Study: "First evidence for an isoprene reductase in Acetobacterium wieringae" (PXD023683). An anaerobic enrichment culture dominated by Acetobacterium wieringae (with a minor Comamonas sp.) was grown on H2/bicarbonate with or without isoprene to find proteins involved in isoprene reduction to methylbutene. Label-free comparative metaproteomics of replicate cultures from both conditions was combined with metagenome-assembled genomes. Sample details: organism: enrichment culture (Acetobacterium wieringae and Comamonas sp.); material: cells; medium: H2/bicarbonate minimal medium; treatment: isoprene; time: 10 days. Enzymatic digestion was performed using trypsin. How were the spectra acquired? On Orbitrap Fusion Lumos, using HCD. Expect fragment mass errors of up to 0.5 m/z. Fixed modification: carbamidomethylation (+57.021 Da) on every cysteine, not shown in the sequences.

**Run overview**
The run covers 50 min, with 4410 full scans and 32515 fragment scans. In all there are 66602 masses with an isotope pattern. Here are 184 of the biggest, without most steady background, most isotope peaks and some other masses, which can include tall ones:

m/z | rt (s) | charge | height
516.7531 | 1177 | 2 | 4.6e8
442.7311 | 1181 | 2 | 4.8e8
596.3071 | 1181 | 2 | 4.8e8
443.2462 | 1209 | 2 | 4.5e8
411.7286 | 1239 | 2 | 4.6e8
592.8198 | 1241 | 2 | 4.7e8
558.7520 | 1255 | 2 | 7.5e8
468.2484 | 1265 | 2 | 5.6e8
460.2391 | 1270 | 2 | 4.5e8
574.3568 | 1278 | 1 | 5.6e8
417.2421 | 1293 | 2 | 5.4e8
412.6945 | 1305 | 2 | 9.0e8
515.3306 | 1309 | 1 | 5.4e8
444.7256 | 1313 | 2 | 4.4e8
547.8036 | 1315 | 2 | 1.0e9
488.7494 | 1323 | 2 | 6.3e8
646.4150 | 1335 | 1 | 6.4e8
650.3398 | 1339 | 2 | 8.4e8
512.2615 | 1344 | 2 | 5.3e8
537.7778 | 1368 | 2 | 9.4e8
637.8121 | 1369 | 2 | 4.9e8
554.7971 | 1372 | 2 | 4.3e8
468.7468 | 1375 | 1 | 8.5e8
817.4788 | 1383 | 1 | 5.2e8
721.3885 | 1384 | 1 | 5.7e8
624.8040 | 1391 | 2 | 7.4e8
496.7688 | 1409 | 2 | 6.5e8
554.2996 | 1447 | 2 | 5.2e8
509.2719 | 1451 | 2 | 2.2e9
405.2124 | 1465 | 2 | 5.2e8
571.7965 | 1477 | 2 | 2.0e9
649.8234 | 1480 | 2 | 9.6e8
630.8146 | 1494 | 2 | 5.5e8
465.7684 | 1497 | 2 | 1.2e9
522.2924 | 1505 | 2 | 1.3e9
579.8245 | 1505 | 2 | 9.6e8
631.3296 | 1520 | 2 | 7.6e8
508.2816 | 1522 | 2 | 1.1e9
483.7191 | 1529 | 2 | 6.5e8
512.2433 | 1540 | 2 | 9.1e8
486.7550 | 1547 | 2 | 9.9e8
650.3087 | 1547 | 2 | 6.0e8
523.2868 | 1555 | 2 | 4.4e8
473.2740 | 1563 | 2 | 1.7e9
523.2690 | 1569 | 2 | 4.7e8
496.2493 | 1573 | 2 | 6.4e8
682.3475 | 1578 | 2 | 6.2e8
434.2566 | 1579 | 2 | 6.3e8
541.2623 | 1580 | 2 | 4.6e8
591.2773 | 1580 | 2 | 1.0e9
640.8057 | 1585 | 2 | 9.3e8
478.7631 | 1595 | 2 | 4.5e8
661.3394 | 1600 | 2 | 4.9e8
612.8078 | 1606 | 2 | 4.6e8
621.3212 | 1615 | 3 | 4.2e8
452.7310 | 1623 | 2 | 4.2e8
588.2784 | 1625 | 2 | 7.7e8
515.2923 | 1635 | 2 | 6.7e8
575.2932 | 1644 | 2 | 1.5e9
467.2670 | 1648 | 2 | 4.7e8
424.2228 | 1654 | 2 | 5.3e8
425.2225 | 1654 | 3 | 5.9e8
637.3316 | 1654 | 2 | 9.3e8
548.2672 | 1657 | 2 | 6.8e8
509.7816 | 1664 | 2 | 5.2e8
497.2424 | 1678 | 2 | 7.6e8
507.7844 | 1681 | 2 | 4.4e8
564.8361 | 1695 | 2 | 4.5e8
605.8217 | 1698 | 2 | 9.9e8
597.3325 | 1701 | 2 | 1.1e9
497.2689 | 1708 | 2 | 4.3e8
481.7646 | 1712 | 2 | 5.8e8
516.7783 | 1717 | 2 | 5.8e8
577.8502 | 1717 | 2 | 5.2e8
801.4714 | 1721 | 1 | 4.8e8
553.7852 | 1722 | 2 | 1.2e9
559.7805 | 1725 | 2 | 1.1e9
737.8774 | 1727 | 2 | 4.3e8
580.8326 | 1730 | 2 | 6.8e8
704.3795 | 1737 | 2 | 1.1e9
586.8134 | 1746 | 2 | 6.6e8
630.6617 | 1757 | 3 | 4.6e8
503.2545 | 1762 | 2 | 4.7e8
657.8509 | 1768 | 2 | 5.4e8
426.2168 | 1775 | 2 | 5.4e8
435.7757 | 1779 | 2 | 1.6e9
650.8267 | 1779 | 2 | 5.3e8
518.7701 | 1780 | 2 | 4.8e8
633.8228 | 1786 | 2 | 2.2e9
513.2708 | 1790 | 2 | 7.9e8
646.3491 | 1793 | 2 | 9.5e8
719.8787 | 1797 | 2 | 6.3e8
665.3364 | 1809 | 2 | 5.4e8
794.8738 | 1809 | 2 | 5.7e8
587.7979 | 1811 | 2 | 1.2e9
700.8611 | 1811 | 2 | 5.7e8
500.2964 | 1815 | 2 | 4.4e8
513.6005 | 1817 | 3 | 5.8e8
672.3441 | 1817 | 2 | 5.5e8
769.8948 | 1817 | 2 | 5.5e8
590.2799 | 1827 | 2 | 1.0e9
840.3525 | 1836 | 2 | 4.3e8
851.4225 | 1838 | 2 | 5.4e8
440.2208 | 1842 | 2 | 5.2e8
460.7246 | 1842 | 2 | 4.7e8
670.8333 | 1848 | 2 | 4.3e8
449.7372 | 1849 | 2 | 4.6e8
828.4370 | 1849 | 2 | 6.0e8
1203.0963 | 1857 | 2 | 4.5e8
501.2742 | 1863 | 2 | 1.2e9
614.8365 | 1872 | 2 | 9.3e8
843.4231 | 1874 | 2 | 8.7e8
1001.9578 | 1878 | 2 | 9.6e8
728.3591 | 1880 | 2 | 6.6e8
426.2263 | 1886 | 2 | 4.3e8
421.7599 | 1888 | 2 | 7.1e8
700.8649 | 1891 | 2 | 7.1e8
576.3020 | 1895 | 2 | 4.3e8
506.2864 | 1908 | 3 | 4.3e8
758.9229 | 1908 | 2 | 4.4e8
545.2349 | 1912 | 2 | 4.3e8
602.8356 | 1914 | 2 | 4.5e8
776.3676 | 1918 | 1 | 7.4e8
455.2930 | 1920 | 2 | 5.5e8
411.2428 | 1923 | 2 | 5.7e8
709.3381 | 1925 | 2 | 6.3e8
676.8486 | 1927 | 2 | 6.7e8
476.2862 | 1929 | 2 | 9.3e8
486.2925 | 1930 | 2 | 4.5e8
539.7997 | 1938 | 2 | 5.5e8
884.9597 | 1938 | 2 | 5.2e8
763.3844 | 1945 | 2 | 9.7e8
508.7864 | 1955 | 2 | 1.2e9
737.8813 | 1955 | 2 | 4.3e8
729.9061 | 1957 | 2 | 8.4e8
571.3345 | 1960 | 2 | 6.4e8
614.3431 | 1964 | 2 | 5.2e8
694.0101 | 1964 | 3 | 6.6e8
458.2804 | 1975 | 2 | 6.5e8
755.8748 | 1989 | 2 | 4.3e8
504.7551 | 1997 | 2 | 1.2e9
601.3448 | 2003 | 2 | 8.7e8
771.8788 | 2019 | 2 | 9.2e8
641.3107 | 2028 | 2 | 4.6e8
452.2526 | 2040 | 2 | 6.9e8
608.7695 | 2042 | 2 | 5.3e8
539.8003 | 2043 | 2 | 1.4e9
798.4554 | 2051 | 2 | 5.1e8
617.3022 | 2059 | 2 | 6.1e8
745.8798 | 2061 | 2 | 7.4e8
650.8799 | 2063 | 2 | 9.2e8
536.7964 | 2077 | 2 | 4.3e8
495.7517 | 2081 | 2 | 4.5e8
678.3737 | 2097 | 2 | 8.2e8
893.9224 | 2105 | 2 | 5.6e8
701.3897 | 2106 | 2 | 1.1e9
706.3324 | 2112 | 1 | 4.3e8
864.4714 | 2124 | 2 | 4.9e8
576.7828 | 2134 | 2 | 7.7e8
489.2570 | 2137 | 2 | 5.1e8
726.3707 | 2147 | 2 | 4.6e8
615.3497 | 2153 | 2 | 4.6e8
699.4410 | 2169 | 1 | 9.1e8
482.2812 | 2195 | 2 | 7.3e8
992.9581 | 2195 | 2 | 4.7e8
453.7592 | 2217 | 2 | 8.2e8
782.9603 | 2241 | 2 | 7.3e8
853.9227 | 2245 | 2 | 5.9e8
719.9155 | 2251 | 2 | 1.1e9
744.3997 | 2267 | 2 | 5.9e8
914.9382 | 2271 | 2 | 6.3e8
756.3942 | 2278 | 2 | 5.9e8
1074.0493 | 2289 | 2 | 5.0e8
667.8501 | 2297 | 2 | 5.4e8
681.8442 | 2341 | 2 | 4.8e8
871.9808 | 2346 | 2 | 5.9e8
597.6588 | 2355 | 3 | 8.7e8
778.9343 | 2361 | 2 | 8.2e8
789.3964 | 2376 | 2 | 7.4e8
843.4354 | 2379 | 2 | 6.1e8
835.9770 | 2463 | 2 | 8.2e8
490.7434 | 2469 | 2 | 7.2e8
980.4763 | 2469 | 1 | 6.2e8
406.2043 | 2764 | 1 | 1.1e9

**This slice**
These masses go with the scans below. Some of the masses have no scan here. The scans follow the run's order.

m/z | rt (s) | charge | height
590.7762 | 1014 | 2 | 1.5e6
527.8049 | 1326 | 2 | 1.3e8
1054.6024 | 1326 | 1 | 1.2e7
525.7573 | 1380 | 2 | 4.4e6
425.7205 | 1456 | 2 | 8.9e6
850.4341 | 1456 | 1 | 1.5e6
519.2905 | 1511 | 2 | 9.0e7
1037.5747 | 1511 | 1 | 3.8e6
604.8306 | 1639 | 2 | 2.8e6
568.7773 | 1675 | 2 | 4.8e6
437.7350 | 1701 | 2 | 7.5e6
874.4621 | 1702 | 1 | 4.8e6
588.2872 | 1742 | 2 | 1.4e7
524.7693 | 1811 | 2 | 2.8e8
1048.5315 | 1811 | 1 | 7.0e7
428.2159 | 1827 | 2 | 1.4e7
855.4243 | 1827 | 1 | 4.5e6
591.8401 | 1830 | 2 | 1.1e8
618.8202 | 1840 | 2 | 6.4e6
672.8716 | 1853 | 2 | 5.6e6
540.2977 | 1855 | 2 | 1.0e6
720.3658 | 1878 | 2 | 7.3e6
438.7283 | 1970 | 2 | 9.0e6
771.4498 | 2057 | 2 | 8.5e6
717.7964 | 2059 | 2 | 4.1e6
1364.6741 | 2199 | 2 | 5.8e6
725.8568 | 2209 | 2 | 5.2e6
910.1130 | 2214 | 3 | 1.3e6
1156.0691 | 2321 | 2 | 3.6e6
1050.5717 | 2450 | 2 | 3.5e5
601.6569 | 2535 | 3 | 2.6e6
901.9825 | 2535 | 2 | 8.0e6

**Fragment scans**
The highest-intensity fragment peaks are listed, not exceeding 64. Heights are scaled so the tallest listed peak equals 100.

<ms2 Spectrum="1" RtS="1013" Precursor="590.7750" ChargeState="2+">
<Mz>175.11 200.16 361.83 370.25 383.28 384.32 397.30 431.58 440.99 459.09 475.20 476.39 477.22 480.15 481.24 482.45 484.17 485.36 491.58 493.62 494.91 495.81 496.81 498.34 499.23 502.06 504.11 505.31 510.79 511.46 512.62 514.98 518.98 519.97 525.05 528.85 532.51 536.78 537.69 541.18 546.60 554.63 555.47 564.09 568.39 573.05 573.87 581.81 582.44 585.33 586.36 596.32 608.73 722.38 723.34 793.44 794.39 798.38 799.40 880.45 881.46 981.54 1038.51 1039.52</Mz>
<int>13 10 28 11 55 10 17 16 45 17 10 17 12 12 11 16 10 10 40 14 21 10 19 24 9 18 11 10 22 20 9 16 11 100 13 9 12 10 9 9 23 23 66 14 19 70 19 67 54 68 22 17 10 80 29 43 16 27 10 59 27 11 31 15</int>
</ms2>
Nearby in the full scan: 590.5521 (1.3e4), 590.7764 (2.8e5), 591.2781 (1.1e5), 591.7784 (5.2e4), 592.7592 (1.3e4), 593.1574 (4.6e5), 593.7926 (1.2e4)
Call: AAGTSAHSDHAR
Chance of being right: 99%
Fragment matches:
175.11  y1
383.28  y3
498.34  y4
585.33  y5
722.38  y6
361.83  y6^2+
793.44  y7
397.30  y7^2+
880.45  y8
440.99  y8^2+
981.54  y9
491.58  y9^2+
1038.51  y10
519.97  y10^2+
555.47  y11^2+
200.16  b3
596.32  b7
798.38  b9
370.25  b5-H2O
581.81  prec-H2O^2+
384.32  y3 M+1
499.23  y4 M+1
586.36  y5 M+1
723.34  y6 M+1
794.39  y7 M+1
799.40  b9 M+1
881.46  y8 M+1
1039.52  y10 M+1

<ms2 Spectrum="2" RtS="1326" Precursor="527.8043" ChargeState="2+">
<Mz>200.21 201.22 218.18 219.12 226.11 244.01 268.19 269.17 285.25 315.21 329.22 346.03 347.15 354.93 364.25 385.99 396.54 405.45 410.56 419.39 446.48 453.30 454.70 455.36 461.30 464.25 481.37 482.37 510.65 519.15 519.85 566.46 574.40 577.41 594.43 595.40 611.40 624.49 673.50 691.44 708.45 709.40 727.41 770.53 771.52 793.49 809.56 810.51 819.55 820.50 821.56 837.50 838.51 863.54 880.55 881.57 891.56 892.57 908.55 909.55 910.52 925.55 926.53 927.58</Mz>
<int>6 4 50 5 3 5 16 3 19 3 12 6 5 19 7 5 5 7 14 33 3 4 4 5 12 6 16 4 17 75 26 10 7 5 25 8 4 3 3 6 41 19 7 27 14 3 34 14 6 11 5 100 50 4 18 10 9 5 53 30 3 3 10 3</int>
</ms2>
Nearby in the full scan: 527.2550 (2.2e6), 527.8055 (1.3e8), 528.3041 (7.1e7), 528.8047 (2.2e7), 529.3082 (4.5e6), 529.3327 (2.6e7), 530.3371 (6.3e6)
Call: QRPVINEAK
Chance of being right: 99%
Fragment matches:
218.18  y2
461.30  y4
574.40  y5
673.50  y6
770.53  y7
926.53  y8
285.25  b2
481.37  b4
594.43  b5
708.45  b6
354.93  b6^2+
837.50  b7
419.39  b7^2+
908.55  b8
200.21  y2-H2O
329.22  y3-H2O
268.19  b2-NH3
364.25  b3-H2O
577.41  b5-NH3
691.44  b6-NH3
819.55  b7-H2O
820.50  b7-NH3
891.56  b8-NH3
453.30  a4
566.46  a5
880.55  a8
519.15  prec-H2O^2+
482.37  b4 M+1
595.40  b5 M+1
709.40  b6 M+1
771.52  y7 M+1
821.56  b7-NH3 M+1
838.51  b7 M+1
892.57  b8-NH3 M+1
927.58  y8 M+1

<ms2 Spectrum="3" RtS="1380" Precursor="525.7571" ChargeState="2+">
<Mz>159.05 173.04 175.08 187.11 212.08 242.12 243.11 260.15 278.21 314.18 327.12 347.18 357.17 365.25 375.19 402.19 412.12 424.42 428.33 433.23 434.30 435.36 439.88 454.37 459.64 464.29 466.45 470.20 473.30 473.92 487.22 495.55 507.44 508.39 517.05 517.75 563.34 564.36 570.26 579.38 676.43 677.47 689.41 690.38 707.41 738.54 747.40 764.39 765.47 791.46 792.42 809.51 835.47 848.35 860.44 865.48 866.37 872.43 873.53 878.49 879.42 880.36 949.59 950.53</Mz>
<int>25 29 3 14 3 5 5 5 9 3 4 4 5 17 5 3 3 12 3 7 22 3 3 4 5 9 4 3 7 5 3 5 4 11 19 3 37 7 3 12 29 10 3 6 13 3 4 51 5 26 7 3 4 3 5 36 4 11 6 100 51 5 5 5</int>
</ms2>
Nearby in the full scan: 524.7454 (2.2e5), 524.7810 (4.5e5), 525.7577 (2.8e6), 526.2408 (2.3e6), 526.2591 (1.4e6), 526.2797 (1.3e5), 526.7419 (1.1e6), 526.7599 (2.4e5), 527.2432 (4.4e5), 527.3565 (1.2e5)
Call: TASDLESTAR
Chance of being right: 99%
Fragment matches:
175.08  y1
434.30  y4
563.34  y5
676.43  y6
791.46  y7
878.49  y8
949.59  y9
173.04  b2
260.15  b3
375.19  b4
860.44  y8-H2O
242.12  b3-H2O
357.17  b4-H2O
470.20  b5-H2O
517.05  prec-H2O^2+
435.36  y4 M+1
564.36  y5 M+1
677.47  y6 M+1
792.42  y7 M+1
879.42  y8 M+1

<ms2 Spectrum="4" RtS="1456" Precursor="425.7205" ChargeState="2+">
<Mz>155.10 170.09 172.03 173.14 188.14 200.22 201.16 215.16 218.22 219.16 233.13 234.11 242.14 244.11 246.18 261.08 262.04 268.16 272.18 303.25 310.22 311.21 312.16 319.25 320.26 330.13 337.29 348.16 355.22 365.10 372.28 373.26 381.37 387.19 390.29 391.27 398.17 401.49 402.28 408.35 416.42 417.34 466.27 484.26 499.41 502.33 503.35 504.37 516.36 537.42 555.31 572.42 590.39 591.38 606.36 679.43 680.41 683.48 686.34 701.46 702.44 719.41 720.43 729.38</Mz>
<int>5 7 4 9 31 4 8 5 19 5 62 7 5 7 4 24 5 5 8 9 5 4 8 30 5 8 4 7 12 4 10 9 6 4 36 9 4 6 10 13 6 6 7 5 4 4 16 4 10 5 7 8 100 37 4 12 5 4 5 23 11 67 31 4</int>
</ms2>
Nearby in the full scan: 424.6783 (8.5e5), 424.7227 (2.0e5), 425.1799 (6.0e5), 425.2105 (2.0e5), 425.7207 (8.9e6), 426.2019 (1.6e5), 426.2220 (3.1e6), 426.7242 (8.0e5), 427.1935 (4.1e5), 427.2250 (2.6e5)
Call: MESIATAK
Chance of being right: 99%
Fragment matches:
218.22  y2
319.25  y3
390.29  y4
503.35  y5
590.39  y6
719.41  y7
261.08  b2
348.16  b3
200.22  y2-H2O
201.16  y2-NH3
372.28  y4-H2O
572.42  y6-H2O
701.46  y7-H2O
330.13  b3-H2O
686.34  b7-H2O
233.13  a2
391.27  y4 M+1
591.38  y6 M+1
720.43  y7 M+1

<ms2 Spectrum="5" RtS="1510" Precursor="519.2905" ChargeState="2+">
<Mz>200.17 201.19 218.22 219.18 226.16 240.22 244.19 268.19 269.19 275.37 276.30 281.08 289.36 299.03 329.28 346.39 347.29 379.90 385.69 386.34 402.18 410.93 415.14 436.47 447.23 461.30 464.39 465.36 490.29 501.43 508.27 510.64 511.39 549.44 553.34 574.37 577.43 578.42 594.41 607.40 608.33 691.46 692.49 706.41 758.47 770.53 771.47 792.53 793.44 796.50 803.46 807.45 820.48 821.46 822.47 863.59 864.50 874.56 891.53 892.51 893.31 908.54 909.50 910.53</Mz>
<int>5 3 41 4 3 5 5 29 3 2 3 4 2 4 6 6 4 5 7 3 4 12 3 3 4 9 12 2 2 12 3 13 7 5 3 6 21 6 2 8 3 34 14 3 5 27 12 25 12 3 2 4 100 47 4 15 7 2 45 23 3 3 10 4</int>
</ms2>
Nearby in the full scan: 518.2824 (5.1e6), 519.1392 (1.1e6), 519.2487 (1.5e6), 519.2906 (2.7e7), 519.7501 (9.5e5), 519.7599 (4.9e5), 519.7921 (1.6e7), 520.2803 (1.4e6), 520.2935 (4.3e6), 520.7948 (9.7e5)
Relative to scan 2, the neutral mass is about 17.03 Da lighter. The peaks in common include scan 2's y2, y4, y5 and y7. Shifted by that mass: scan 2's b2 to 268.19, b4 to 464.39, b5 to 577.43, b6 to 691.46, b7 to 820.48.
Call: (-17.03)-QRPVINEAK
Chance of being right: 99%
Fragment matches:
218.22  y2
461.30  y4
574.37  y5
770.53  y7
268.19  b2
464.39  b4
577.43  b5
691.46  b6
820.48  b7
410.93  b7^2+
891.53  b8
200.17  y2-H2O
329.28  y3-H2O
908.54  y8-H2O
909.50  y8-NH3
447.23  b4-NH3
803.46  b7-NH3
874.56  b8-NH3
240.22  a2
549.44  a5
792.53  a7
510.64  prec-H2O^2+
465.36  b4 M+1
578.42  b5 M+1
692.49  b6 M+1
771.47  y7 M+1
821.46  b7 M+1
892.51  b8 M+1
910.53  y8-NH3 M+1

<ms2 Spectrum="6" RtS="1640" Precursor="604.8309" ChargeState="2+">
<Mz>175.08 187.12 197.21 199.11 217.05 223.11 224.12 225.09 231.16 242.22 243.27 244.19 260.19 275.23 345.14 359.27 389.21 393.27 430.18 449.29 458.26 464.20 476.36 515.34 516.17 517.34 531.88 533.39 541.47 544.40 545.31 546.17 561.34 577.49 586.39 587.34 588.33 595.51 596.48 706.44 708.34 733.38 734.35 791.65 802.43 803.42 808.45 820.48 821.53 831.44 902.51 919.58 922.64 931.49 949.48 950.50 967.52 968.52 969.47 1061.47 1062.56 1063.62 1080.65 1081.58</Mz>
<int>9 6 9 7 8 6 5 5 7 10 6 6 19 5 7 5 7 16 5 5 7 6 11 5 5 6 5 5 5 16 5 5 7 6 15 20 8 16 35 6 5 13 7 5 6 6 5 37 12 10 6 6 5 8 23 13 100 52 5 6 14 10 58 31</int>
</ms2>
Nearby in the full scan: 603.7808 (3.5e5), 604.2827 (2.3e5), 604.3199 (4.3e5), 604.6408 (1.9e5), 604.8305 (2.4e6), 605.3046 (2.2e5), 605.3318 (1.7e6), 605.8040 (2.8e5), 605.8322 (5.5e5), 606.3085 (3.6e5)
Call: KLFSEQSELK
Chance of being right: 99%
Fragment matches:
260.19  y2
820.48  y7
967.52  y8
1080.65  y9
242.22  b2
949.48  b8
1062.56  b9
586.39  y5-H2O
931.49  b8-H2O
476.36  y4 or b4
587.34  b5-H2O or y5-NH3
733.38  y6 or b6
821.53  y7 M+1
968.52  y8 M+1
1081.58  y9 M+1

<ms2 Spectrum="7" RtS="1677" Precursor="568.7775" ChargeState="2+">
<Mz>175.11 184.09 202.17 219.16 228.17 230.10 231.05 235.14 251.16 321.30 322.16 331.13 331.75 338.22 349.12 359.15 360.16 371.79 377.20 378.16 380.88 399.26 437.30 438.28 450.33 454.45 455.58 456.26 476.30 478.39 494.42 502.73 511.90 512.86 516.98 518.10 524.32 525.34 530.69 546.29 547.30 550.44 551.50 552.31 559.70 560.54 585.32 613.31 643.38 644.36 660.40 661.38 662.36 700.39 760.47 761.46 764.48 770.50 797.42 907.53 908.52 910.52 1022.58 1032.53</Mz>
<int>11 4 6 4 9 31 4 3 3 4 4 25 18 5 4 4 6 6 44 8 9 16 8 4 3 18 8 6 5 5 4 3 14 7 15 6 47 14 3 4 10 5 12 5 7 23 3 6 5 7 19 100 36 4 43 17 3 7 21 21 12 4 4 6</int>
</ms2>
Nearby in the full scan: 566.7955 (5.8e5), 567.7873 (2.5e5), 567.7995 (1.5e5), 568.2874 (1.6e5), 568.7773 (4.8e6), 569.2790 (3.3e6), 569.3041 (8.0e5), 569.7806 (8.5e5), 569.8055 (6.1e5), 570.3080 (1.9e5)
Call: NDFVHSVYR
Chance of being right: 99%
Fragment matches:
175.11  y1
338.22  y2
437.30  y3
524.32  y4
661.38  y5
331.13  y5^2+
760.47  y6
380.88  y6^2+
907.53  y7
454.45  y7^2+
1022.58  y8
511.90  y8^2+
230.10  b2
377.20  b3
476.30  b4
613.31  b5
700.39  b6
643.38  y5-H2O
644.36  y5-NH3
359.15  b3-H2O
360.16  b3-NH3
202.17  a2
349.12  a3
585.32  a5
378.16  b3 M+1
525.34  y4 M+1
662.36  y5 M+1
761.46  y6 M+1
908.52  y7 M+1

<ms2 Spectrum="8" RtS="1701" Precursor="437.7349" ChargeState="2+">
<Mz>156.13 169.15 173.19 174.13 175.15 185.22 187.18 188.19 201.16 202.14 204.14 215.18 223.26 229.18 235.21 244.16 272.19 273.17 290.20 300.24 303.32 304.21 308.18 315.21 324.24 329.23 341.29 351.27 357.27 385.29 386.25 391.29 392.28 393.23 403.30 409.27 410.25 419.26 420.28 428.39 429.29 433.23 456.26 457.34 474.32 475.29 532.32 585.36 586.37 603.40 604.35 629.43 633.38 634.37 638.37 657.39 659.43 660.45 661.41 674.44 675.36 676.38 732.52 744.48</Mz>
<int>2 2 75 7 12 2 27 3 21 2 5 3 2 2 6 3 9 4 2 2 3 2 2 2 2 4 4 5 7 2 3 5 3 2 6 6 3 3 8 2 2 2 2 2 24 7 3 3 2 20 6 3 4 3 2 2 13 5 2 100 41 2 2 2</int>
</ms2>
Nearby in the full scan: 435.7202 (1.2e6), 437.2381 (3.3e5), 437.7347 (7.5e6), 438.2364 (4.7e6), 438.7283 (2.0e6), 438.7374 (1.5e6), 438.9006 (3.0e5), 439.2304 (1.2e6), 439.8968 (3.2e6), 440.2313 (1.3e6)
Call: SIAEALDR
Chance of being right: 99%
Fragment matches:
175.15  y1
290.20  y2
403.30  y3
474.32  y4
603.40  y5
674.44  y6
201.16  b2
272.19  b3
386.25  y3-NH3
456.26  y4-H2O
457.34  y4-NH3
657.39  y6-NH3
173.19  a2
244.16  a3
475.29  y4 M+1
604.35  y5 M+1
675.36  y6 M+1

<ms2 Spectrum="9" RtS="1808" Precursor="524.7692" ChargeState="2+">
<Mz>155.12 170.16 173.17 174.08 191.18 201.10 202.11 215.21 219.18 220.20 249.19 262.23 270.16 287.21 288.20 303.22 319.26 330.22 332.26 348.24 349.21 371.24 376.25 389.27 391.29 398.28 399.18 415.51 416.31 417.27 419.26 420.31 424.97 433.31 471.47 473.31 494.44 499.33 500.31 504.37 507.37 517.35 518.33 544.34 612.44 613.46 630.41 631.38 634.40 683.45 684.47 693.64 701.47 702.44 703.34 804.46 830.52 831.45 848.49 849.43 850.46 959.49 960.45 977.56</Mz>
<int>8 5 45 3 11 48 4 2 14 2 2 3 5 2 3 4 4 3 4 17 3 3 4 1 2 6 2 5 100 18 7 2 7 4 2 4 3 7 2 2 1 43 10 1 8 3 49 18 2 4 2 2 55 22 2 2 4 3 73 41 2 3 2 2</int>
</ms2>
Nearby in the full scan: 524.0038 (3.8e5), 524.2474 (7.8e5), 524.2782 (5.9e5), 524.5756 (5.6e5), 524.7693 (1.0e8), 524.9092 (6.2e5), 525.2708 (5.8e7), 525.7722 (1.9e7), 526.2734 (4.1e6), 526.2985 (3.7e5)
Call: AEFALTPGDK
Chance of being right: 99%
Fragment matches:
262.23  y2
319.26  y3
416.31  y4
517.35  y5
630.41  y6
701.47  y7
848.49  y8
424.97  y8^2+
977.56  y9
201.10  b2
348.24  b3
419.26  b4
398.28  y4-H2O
499.33  y5-H2O
612.44  y6-H2O
683.45  y7-H2O
830.52  y8-H2O
959.49  y9-H2O
330.22  b3-H2O
173.17  a2
391.29  a4
417.27  y4 M+1
420.31  b4 M+1
518.33  y5 M+1
631.38  y6 M+1
702.44  y7 M+1
849.43  y8 M+1

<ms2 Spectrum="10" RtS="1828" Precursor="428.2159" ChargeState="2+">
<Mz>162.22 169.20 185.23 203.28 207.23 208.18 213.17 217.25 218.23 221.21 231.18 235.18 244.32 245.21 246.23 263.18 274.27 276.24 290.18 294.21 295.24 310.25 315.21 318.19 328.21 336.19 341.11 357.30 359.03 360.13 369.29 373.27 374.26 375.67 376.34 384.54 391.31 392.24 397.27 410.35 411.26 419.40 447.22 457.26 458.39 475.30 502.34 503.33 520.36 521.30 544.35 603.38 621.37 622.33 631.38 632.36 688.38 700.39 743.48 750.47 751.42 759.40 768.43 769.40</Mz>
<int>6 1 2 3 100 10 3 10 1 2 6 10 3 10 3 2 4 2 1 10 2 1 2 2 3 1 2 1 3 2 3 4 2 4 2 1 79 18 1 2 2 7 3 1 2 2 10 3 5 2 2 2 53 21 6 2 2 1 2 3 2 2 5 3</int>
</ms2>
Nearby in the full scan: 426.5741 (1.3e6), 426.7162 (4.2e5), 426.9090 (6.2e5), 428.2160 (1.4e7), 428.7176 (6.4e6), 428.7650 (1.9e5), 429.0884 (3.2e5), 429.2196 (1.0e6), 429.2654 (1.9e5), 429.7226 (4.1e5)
Call: SFTEPFK
Chance of being right: 90%
Fragment matches:
294.21  y2
391.31  y3
520.36  y4
621.37  y5
768.43  y6
235.18  b2
373.27  y3-H2O
502.34  y4-H2O
750.47  y6-H2O
217.25  b2-H2O
318.19  b3-H2O
447.22  b4-H2O
207.23  a2
419.40  prec-H2O^2+
392.24  y3 M+1
521.30  y4 M+1
622.33  y5 M+1
769.40  y6 M+1

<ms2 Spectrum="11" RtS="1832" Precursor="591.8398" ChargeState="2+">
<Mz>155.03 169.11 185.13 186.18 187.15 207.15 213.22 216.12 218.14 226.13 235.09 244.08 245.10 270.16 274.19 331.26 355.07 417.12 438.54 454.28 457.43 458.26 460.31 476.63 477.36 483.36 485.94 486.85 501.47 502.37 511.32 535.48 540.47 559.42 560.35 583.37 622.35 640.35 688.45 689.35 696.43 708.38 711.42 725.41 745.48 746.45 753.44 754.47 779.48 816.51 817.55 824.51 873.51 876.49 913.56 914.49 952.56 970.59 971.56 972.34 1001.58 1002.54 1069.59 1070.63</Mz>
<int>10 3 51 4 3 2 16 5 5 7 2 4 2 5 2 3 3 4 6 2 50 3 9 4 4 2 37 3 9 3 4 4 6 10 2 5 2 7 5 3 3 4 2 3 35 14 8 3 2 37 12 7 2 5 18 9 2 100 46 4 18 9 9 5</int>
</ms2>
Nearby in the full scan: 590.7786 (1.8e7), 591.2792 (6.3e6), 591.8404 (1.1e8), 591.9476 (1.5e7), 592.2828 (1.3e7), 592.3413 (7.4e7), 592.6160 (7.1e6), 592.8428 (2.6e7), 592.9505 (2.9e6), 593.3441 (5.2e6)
Call: IVGPAGEVEIAK
Chance of being right: 99%
Fragment matches:
218.14  y2
331.26  y3
460.31  y4
559.42  y5
688.45  y6
745.48  y7
816.51  y8
913.56  y9
457.43  y9^2+
970.59  y10
485.94  y10^2+
1069.59  y11
535.48  y11^2+
213.22  b2
270.16  b3
952.56  y10-H2O
477.36  b6-H2O
185.13  a2
824.51  a9
560.35  y5 M+1
689.35  y6 M+1
746.45  y7 M+1
817.55  y8 M+1
914.49  y9 M+1
971.56  y10 M+1
1070.63  y11 M+1

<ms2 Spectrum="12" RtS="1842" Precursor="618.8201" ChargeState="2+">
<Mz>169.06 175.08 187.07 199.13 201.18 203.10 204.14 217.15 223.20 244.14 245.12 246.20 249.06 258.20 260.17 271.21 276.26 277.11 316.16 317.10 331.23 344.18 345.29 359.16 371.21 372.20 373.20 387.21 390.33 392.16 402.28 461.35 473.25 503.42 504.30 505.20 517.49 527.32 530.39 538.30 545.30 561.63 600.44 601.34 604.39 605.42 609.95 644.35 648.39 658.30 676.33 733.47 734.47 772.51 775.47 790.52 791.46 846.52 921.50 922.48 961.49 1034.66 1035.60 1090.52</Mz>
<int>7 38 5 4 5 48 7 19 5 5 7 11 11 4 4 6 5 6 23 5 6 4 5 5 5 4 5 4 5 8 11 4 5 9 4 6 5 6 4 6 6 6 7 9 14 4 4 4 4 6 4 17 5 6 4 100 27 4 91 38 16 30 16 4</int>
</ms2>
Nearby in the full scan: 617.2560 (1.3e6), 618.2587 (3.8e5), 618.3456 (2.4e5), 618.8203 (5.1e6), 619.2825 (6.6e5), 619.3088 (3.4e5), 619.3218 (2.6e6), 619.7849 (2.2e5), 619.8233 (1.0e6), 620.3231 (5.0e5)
Call: AMIMGETTGVVK
Chance of being right: 99%
Fragment matches:
246.20  y2
345.29  y3
402.28  y4
503.42  y5
604.39  y6
733.47  y7
790.52  y8
921.50  y9
461.35  y9^2+
1034.66  y10
203.10  b2
316.16  b3
504.30  b5
1090.52  b11
772.51  y8-H2O
175.08  a2
609.95  prec-H2O^2+
605.42  y6 M+1
791.46  y8 M+1
922.48  y9 M+1
1035.60  y10 M+1

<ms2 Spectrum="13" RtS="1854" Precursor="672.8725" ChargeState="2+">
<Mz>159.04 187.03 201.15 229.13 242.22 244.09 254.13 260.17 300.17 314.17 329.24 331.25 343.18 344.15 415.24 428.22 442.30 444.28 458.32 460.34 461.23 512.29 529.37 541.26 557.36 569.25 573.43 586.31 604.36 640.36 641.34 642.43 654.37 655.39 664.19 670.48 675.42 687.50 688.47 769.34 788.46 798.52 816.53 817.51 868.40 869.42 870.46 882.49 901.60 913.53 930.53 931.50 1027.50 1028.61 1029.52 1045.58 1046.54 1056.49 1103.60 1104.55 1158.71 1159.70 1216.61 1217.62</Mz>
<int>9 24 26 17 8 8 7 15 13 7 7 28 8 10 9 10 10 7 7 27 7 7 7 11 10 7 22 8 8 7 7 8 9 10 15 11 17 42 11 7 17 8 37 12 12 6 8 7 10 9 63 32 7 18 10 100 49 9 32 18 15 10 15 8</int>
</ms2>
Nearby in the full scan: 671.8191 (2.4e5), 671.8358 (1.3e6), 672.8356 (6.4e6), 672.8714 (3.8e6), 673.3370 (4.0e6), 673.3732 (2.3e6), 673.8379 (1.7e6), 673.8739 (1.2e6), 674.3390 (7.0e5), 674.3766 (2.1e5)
Call: KLSDLLAEEQAK
Chance of being right: 99%
Fragment matches:
604.36  y5
675.42  y6
788.46  y7
901.60  y8
1103.60  y10
1216.61  y11
242.22  b2
444.28  b4
557.36  b5
670.48  b6
870.46  b8
201.15  y2-NH3
458.32  y4-NH3
586.31  y5-H2O
529.37  a5
642.43  a6
664.19  prec-H2O^2+
1104.55  y10 M+1
1217.62  y11 M+1

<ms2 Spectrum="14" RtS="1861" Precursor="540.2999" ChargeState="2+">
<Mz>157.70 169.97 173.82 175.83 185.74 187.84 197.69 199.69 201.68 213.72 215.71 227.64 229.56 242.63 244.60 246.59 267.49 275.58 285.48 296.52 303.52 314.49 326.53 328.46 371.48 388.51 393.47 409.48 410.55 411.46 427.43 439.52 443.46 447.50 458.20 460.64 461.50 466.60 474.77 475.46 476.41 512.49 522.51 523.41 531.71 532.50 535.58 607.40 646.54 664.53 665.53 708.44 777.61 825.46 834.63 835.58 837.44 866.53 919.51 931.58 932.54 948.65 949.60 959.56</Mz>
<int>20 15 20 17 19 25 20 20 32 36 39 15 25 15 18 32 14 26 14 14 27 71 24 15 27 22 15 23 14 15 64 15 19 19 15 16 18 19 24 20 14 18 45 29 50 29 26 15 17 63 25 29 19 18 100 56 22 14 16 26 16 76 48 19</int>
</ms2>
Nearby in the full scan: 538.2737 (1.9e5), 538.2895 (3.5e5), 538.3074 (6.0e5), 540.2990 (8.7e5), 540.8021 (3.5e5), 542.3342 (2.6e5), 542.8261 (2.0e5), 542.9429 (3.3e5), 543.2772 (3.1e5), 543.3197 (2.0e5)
Call: MNGIEFLKK
Chance of being right: 85%
Competing matches: none of these - 15%
Fragment matches:
275.58  y2
388.51  y3
535.58  y4
664.53  y5
777.61  y6
834.63  y7
948.65  y8
371.48  y3-NH3
646.54  y5-H2O
531.71  prec-H2O^2+
665.53  y5 M+1
835.58  y7 M+1
949.60  y8 M+1

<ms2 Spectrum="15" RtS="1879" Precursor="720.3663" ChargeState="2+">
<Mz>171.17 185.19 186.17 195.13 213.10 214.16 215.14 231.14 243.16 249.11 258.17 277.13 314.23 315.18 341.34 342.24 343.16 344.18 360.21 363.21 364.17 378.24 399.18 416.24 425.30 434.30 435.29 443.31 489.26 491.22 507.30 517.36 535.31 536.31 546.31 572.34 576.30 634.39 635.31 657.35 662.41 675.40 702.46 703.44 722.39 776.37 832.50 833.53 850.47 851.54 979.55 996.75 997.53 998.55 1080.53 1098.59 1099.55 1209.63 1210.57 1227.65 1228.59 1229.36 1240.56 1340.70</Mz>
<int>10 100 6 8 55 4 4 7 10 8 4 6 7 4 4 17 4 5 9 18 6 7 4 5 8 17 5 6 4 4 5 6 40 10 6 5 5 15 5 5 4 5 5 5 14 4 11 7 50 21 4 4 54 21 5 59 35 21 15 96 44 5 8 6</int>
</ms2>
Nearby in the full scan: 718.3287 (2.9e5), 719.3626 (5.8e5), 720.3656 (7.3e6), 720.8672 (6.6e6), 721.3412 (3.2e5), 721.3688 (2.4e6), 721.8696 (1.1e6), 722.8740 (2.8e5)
Call: VIETFESVTASEK
Chance of being right: 99%
Fragment matches:
363.21  y3
434.30  y4
535.31  y5
634.39  y6
850.47  y8
997.53  y9
1098.59  y10
1227.65  y11
1340.70  y12
213.10  b2
342.24  b3
443.31  b4
258.17  y2-H2O
416.24  y4-H2O
517.36  y5-H2O
703.44  y7-H2O
832.50  y8-H2O
979.55  y9-H2O
1080.53  y10-H2O
1209.63  y11-H2O
195.13  b2-H2O
425.30  b4-H2O
572.34  b5-H2O
185.19  a2
314.23  a3
364.17  y3 M+1
435.29  y4 M+1
536.31  y5 M+1
635.31  y6 M+1
851.54  y8 M+1
998.55  y9 M+1
1099.55  y10 M+1
1228.59  y11 M+1

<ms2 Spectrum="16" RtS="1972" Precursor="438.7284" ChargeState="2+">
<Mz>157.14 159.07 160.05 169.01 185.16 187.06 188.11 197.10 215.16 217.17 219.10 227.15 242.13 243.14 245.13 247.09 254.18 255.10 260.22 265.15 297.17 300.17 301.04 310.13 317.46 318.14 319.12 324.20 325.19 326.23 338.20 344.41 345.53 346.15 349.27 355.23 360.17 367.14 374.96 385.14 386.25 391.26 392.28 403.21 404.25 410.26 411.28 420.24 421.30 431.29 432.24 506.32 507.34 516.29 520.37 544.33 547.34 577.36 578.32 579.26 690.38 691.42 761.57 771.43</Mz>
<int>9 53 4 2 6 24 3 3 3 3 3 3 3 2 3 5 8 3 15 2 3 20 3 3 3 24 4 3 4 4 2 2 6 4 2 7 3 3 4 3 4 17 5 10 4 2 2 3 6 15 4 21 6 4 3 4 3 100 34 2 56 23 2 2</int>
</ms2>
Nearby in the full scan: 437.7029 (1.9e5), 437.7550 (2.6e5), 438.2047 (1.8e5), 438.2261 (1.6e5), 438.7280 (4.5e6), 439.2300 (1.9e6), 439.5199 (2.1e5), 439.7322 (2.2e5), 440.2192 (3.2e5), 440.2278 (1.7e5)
Call: DAIADMIK
Chance of being right: 99%
Fragment matches:
260.22  y2
391.26  y3
506.32  y4
577.36  y5
690.38  y6
187.06  b2
300.17  b3
169.01  b2-H2O
159.07  a2
392.28  y3 M+1
507.34  y4 M+1
578.32  y5 M+1
691.42  y6 M+1

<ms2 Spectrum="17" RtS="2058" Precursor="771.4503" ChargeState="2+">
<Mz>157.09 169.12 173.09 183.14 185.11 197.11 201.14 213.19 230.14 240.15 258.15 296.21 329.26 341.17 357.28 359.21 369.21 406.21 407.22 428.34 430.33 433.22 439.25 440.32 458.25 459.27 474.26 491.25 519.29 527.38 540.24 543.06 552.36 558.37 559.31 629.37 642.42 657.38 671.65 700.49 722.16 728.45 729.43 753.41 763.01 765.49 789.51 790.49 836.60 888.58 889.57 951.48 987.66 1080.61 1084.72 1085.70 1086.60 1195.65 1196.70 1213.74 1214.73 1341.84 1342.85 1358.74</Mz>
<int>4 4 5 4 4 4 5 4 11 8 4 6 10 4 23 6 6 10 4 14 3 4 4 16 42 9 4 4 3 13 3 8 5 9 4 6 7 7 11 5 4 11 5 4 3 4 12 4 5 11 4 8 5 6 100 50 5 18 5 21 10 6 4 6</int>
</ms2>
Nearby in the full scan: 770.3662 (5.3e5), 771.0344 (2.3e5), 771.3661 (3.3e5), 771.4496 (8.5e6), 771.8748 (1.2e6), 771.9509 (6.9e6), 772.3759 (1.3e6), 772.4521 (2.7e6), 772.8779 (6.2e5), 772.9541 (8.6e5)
Call: VTKEPVVFDVAPLK
Chance of being right: 50%
Competing matches: VTKEPVVFDVAPIK - 50%
Mass alone cannot separate the I and L versions.
Fragment matches for the leading candidate:
357.28  y3
428.34  y4
527.38  y5
642.42  y6
789.51  y7
888.58  y8
987.66  y9
1084.72  y10
543.06  y10^2+
1213.74  y11
1341.84  y12
671.65  y12^2+
722.16  y13^2+
201.14  b2
329.26  b3
458.25  b4
753.41  b7
1195.65  y11-H2O
183.14  b2-H2O
440.32  b4-H2O
173.09  a2
430.33  a4
459.27  b4 M+1
790.49  y7 M+1
889.57  y8 M+1
1085.70  y10 M+1
1214.73  y11 M+1
1342.85  y12 M+1

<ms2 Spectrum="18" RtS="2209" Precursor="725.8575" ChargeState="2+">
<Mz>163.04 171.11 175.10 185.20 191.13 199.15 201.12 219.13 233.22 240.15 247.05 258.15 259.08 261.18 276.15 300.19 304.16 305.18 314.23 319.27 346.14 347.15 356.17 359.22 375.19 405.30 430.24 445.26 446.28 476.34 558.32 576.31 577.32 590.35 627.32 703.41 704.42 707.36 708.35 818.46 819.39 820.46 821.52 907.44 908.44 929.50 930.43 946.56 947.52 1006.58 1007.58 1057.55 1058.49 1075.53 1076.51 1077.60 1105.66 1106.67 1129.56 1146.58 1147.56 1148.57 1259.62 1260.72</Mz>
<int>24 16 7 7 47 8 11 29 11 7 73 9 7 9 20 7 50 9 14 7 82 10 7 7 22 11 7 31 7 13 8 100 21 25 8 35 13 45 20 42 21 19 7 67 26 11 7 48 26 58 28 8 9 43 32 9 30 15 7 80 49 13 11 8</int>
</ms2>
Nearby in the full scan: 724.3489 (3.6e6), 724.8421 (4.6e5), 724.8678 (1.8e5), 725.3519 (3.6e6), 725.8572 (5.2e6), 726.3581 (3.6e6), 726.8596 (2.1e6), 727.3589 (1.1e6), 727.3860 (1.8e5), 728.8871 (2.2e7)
Call: DMVVVSIMPCTAK
Chance of being right: 99%
Fragment matches:
319.27  y3
576.31  y5
707.36  y6
820.46  y7
907.44  y8
1006.58  y9
1105.66  y10
247.05  b2
346.14  b3
445.26  b4
201.12  y2-NH3
558.32  y5-H2O
219.13  a2
446.28  b4 M+1
577.32  y5 M+1
708.35  y6 M+1
821.52  y7 M+1
908.44  y8 M+1
1007.58  y9 M+1
1106.67  y10 M+1

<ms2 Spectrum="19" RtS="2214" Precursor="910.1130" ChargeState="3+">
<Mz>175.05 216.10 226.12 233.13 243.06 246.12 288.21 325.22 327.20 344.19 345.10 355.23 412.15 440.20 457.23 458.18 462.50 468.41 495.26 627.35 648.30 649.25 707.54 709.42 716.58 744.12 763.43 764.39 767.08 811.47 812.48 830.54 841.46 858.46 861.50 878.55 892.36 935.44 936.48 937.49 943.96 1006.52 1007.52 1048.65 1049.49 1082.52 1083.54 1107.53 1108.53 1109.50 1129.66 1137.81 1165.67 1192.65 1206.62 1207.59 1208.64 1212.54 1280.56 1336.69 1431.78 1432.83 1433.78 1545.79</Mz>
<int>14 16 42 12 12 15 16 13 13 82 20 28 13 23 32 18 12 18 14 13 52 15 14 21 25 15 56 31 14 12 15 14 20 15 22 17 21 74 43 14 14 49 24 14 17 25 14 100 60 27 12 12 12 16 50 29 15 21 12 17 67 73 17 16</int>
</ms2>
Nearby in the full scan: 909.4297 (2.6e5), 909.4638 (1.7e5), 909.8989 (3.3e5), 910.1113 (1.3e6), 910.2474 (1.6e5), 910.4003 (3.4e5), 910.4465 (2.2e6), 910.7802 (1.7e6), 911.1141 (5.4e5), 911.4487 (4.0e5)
Call: TNQIPSVALSATNPQVTAGN(+0.98)DYYFR
Chance of being right: 95%
Fragment matches:
175.05  y1
648.30  y4
763.43  y5
878.55  y6
935.44  y7
468.41  y7^2+
1006.52  y8
1107.53  y9
1206.62  y10
1431.78  y12
716.58  y12^2+
1545.79  y13
216.10  b2
344.19  b3
457.23  b4
811.47  b8
1082.52  b11
707.54  y12-H2O^2+
327.20  b3-NH3
1165.67  b12-H2O
649.25  y4 M+1
764.39  y5 M+1
936.48  y7 M+1
1007.52  y8 M+1
1083.54  b11 M+1
1108.53  y9 M+1
1207.59  y10 M+1
1432.83  y12 M+1

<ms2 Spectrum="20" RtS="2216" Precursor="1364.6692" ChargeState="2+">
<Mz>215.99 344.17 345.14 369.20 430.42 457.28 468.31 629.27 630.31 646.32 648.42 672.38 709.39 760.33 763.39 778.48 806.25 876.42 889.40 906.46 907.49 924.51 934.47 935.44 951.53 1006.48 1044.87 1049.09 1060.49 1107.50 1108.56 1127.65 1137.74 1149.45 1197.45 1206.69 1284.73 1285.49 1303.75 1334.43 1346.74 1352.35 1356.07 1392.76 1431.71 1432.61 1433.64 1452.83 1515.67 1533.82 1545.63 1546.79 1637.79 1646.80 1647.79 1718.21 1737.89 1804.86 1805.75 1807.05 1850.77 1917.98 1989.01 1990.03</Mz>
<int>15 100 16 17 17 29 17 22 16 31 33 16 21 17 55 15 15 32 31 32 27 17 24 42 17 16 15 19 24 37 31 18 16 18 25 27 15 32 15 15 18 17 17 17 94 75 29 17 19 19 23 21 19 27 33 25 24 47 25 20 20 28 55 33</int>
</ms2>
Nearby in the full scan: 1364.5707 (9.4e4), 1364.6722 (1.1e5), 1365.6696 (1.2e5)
Same neutral mass as scan 19, at another charge and at about the same time. The peaks in common include that scan's y4, y5, y7, y8, y9, y10, y12 and y13.
Call: TNQIPSVALSATNPQVTAGN(+0.98)DYYFR
Chance of being right: 98%
Fragment matches:
648.42  y4
763.39  y5
935.44  y7
1006.48  y8
1107.50  y9
1206.69  y10
1431.71  y12
1545.63  y13
1646.80  y14
1804.86  y16
1917.98  y17
1989.01  y18
1044.87  y19^2+
344.17  b3
457.28  b4
924.51  b9
468.31  y3-NH3
1127.65  y21-H2O^2+
906.46  b9-H2O
1108.56  y9 M+1
1432.61  y12 M+1
1546.79  y13 M+1
1647.79  y14 M+1
1805.75  y16 M+1
1990.03  y18 M+1

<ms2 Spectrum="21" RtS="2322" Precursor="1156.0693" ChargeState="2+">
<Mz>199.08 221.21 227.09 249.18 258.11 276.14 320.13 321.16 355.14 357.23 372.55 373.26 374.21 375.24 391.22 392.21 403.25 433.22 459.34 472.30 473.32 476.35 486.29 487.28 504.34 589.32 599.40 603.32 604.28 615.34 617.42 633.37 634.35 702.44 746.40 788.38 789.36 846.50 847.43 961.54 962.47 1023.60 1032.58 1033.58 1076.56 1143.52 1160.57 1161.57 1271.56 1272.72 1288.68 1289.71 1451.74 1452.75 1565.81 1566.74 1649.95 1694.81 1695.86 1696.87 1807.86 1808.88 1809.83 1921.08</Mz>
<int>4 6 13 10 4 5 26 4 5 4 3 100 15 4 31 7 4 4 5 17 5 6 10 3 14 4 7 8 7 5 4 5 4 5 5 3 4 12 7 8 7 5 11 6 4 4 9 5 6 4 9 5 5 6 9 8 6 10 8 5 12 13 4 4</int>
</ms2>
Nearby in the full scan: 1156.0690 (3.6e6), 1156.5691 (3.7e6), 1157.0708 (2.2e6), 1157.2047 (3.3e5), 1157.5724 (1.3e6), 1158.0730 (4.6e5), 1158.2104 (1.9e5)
Call: TFAAILENYQQADGSVMVPEK
Chance of being right: 99%
Fragment matches:
276.14  y2
373.26  y3
472.30  y4
603.32  y5
702.44  y6
789.36  y7
846.50  y8
961.54  y9
1032.58  y10
1160.57  y11
1288.68  y12
1451.74  y13
1565.81  y14
1694.81  y15
1807.86  y16
249.18  b2
320.13  b3
391.22  b4
504.34  b5
617.42  b6
746.40  b7
1023.60  b9
258.11  y2-H2O
1143.52  y11-NH3
1271.56  y12-NH3
486.29  b5-H2O
599.40  b6-H2O
221.21  a2
476.35  a5
589.32  a6
374.21  y3 M+1
392.21  b4 M+1
473.32  y4 M+1
847.43  y8 M+1
1033.58  y10 M+1
1161.57  y11 M+1
1272.72  y12-NH3 M+1
1289.71  y12 M+1
1452.75  y13 M+1
1566.74  y14 M+1
1695.86  y15 M+1
1808.88  y16 M+1

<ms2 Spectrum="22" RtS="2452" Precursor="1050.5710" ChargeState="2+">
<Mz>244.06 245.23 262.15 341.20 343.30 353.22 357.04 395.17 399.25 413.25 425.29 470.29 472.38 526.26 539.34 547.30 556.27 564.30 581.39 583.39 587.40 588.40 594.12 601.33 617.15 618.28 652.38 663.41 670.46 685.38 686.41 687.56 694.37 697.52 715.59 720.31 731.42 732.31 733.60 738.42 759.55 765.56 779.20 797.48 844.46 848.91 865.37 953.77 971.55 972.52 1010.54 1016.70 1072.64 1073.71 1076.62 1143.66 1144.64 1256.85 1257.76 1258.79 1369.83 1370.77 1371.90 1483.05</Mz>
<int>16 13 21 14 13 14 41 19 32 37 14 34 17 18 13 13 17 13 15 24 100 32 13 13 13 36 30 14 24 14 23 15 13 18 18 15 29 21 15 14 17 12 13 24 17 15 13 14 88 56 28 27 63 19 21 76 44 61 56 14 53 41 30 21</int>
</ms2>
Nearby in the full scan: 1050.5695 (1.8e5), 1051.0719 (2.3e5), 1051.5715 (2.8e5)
Call: FNINEIIIATPTADPTTLR
Chance of being right: 90%
Fragment matches:
587.40  y5
971.55  y9
1072.64  y10
1143.66  y11
1256.85  y12
1369.83  y13
262.15  b2
618.28  b5
731.42  b6
844.46  b7
244.06  b2-H2O
601.33  b5-NH3
1010.54  b9-H2O
472.38  y4-H2O or b4-NH3
685.38  y6-NH3 or y13^2+
588.40  y5 M+1
972.52  y9 M+1
1073.71  y10 M+1
1144.64  y11 M+1
1257.76  y12 M+1
1370.77  y13 M+1

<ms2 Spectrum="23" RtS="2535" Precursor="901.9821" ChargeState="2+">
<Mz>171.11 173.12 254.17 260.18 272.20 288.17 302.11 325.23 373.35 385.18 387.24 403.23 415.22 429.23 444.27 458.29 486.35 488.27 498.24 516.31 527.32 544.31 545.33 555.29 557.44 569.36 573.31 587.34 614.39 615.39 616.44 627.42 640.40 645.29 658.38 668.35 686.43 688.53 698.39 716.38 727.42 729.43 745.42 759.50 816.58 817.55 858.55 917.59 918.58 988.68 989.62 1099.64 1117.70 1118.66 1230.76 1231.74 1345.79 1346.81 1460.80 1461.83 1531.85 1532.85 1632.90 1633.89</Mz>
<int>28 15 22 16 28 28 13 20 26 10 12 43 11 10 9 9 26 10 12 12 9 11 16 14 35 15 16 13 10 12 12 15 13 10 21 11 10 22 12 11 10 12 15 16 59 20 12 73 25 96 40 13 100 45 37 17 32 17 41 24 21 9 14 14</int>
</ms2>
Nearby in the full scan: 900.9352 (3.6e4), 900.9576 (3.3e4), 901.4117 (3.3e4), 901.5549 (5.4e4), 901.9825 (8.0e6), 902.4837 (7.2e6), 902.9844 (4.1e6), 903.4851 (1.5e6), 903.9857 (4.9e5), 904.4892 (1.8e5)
Call: AVTADDLEATGAMALLLK
Chance of being right: 99%
Fragment matches:
260.18  y2
373.35  y3
486.35  y4
557.44  y5
688.53  y6
759.50  y7
816.58  y8
917.59  y9
988.68  y10
1117.70  y11
1230.76  y12
1345.79  y13
1460.80  y14
1531.85  y15
1632.90  y16
171.11  b2
272.20  b3
458.29  b5
573.31  b6
686.43  b7
1099.64  y11-H2O
254.17  b3-H2O
325.23  b4-H2O
555.29  b6-H2O
668.35  b7-H2O
545.33  a6
658.38  a7
817.55  y8 M+1
918.58  y9 M+1
989.62  y10 M+1
1118.66  y11 M+1
1231.74  y12 M+1
1346.81  y13 M+1
1461.83  y14 M+1
1532.85  y15 M+1
1633.89  y16 M+1

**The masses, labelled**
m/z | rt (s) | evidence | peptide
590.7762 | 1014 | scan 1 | AAGTSAHSDHAR
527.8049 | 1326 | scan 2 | QRPVINEAK
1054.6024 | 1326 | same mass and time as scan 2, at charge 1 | QRPVINEAK
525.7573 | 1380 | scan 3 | TASDLESTAR
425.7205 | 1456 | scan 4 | MESIATAK
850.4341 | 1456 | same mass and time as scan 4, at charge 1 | MESIATAK
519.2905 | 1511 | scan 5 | (-17.03)-QRPVINEAK
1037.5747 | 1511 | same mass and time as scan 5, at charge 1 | (-17.03)-QRPVINEAK
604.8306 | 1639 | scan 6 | KLFSEQSELK
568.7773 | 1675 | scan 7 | NDFVHSVYR
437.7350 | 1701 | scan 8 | SIAEALDR
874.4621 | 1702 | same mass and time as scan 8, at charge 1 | SIAEALDR
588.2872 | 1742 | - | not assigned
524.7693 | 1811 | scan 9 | AEFALTPGDK
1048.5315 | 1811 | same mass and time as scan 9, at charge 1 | AEFALTPGDK
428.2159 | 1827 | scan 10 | SFTEPFK
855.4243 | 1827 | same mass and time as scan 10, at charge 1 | SFTEPFK
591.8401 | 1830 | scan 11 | IVGPAGEVEIAK
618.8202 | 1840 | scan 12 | AMIMGETTGVVK
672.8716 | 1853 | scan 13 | KLSDLLAEEQAK
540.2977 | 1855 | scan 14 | MNGIEFLKK
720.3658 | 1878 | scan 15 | VIETFESVTASEK
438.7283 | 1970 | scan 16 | DAIADMIK
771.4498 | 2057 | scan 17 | VTKEPVVFDVAPLK (I or L uncertain)
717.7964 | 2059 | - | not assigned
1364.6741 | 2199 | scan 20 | TNQIPSVALSATNPQVTAGN(+0.98)DYYFR
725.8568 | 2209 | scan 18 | DMVVVSIMPCTAK
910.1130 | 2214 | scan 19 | TNQIPSVALSATNPQVTAGN(+0.98)DYYFR
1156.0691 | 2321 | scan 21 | TFAAILENYQQADGSVMVPEK
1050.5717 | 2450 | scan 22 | FNINEIIIATPTADPTTLR
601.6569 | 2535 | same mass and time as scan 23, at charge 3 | AVTADDLEATGAMALLLK
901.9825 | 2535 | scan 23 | AVTADDLEATGAMALLLK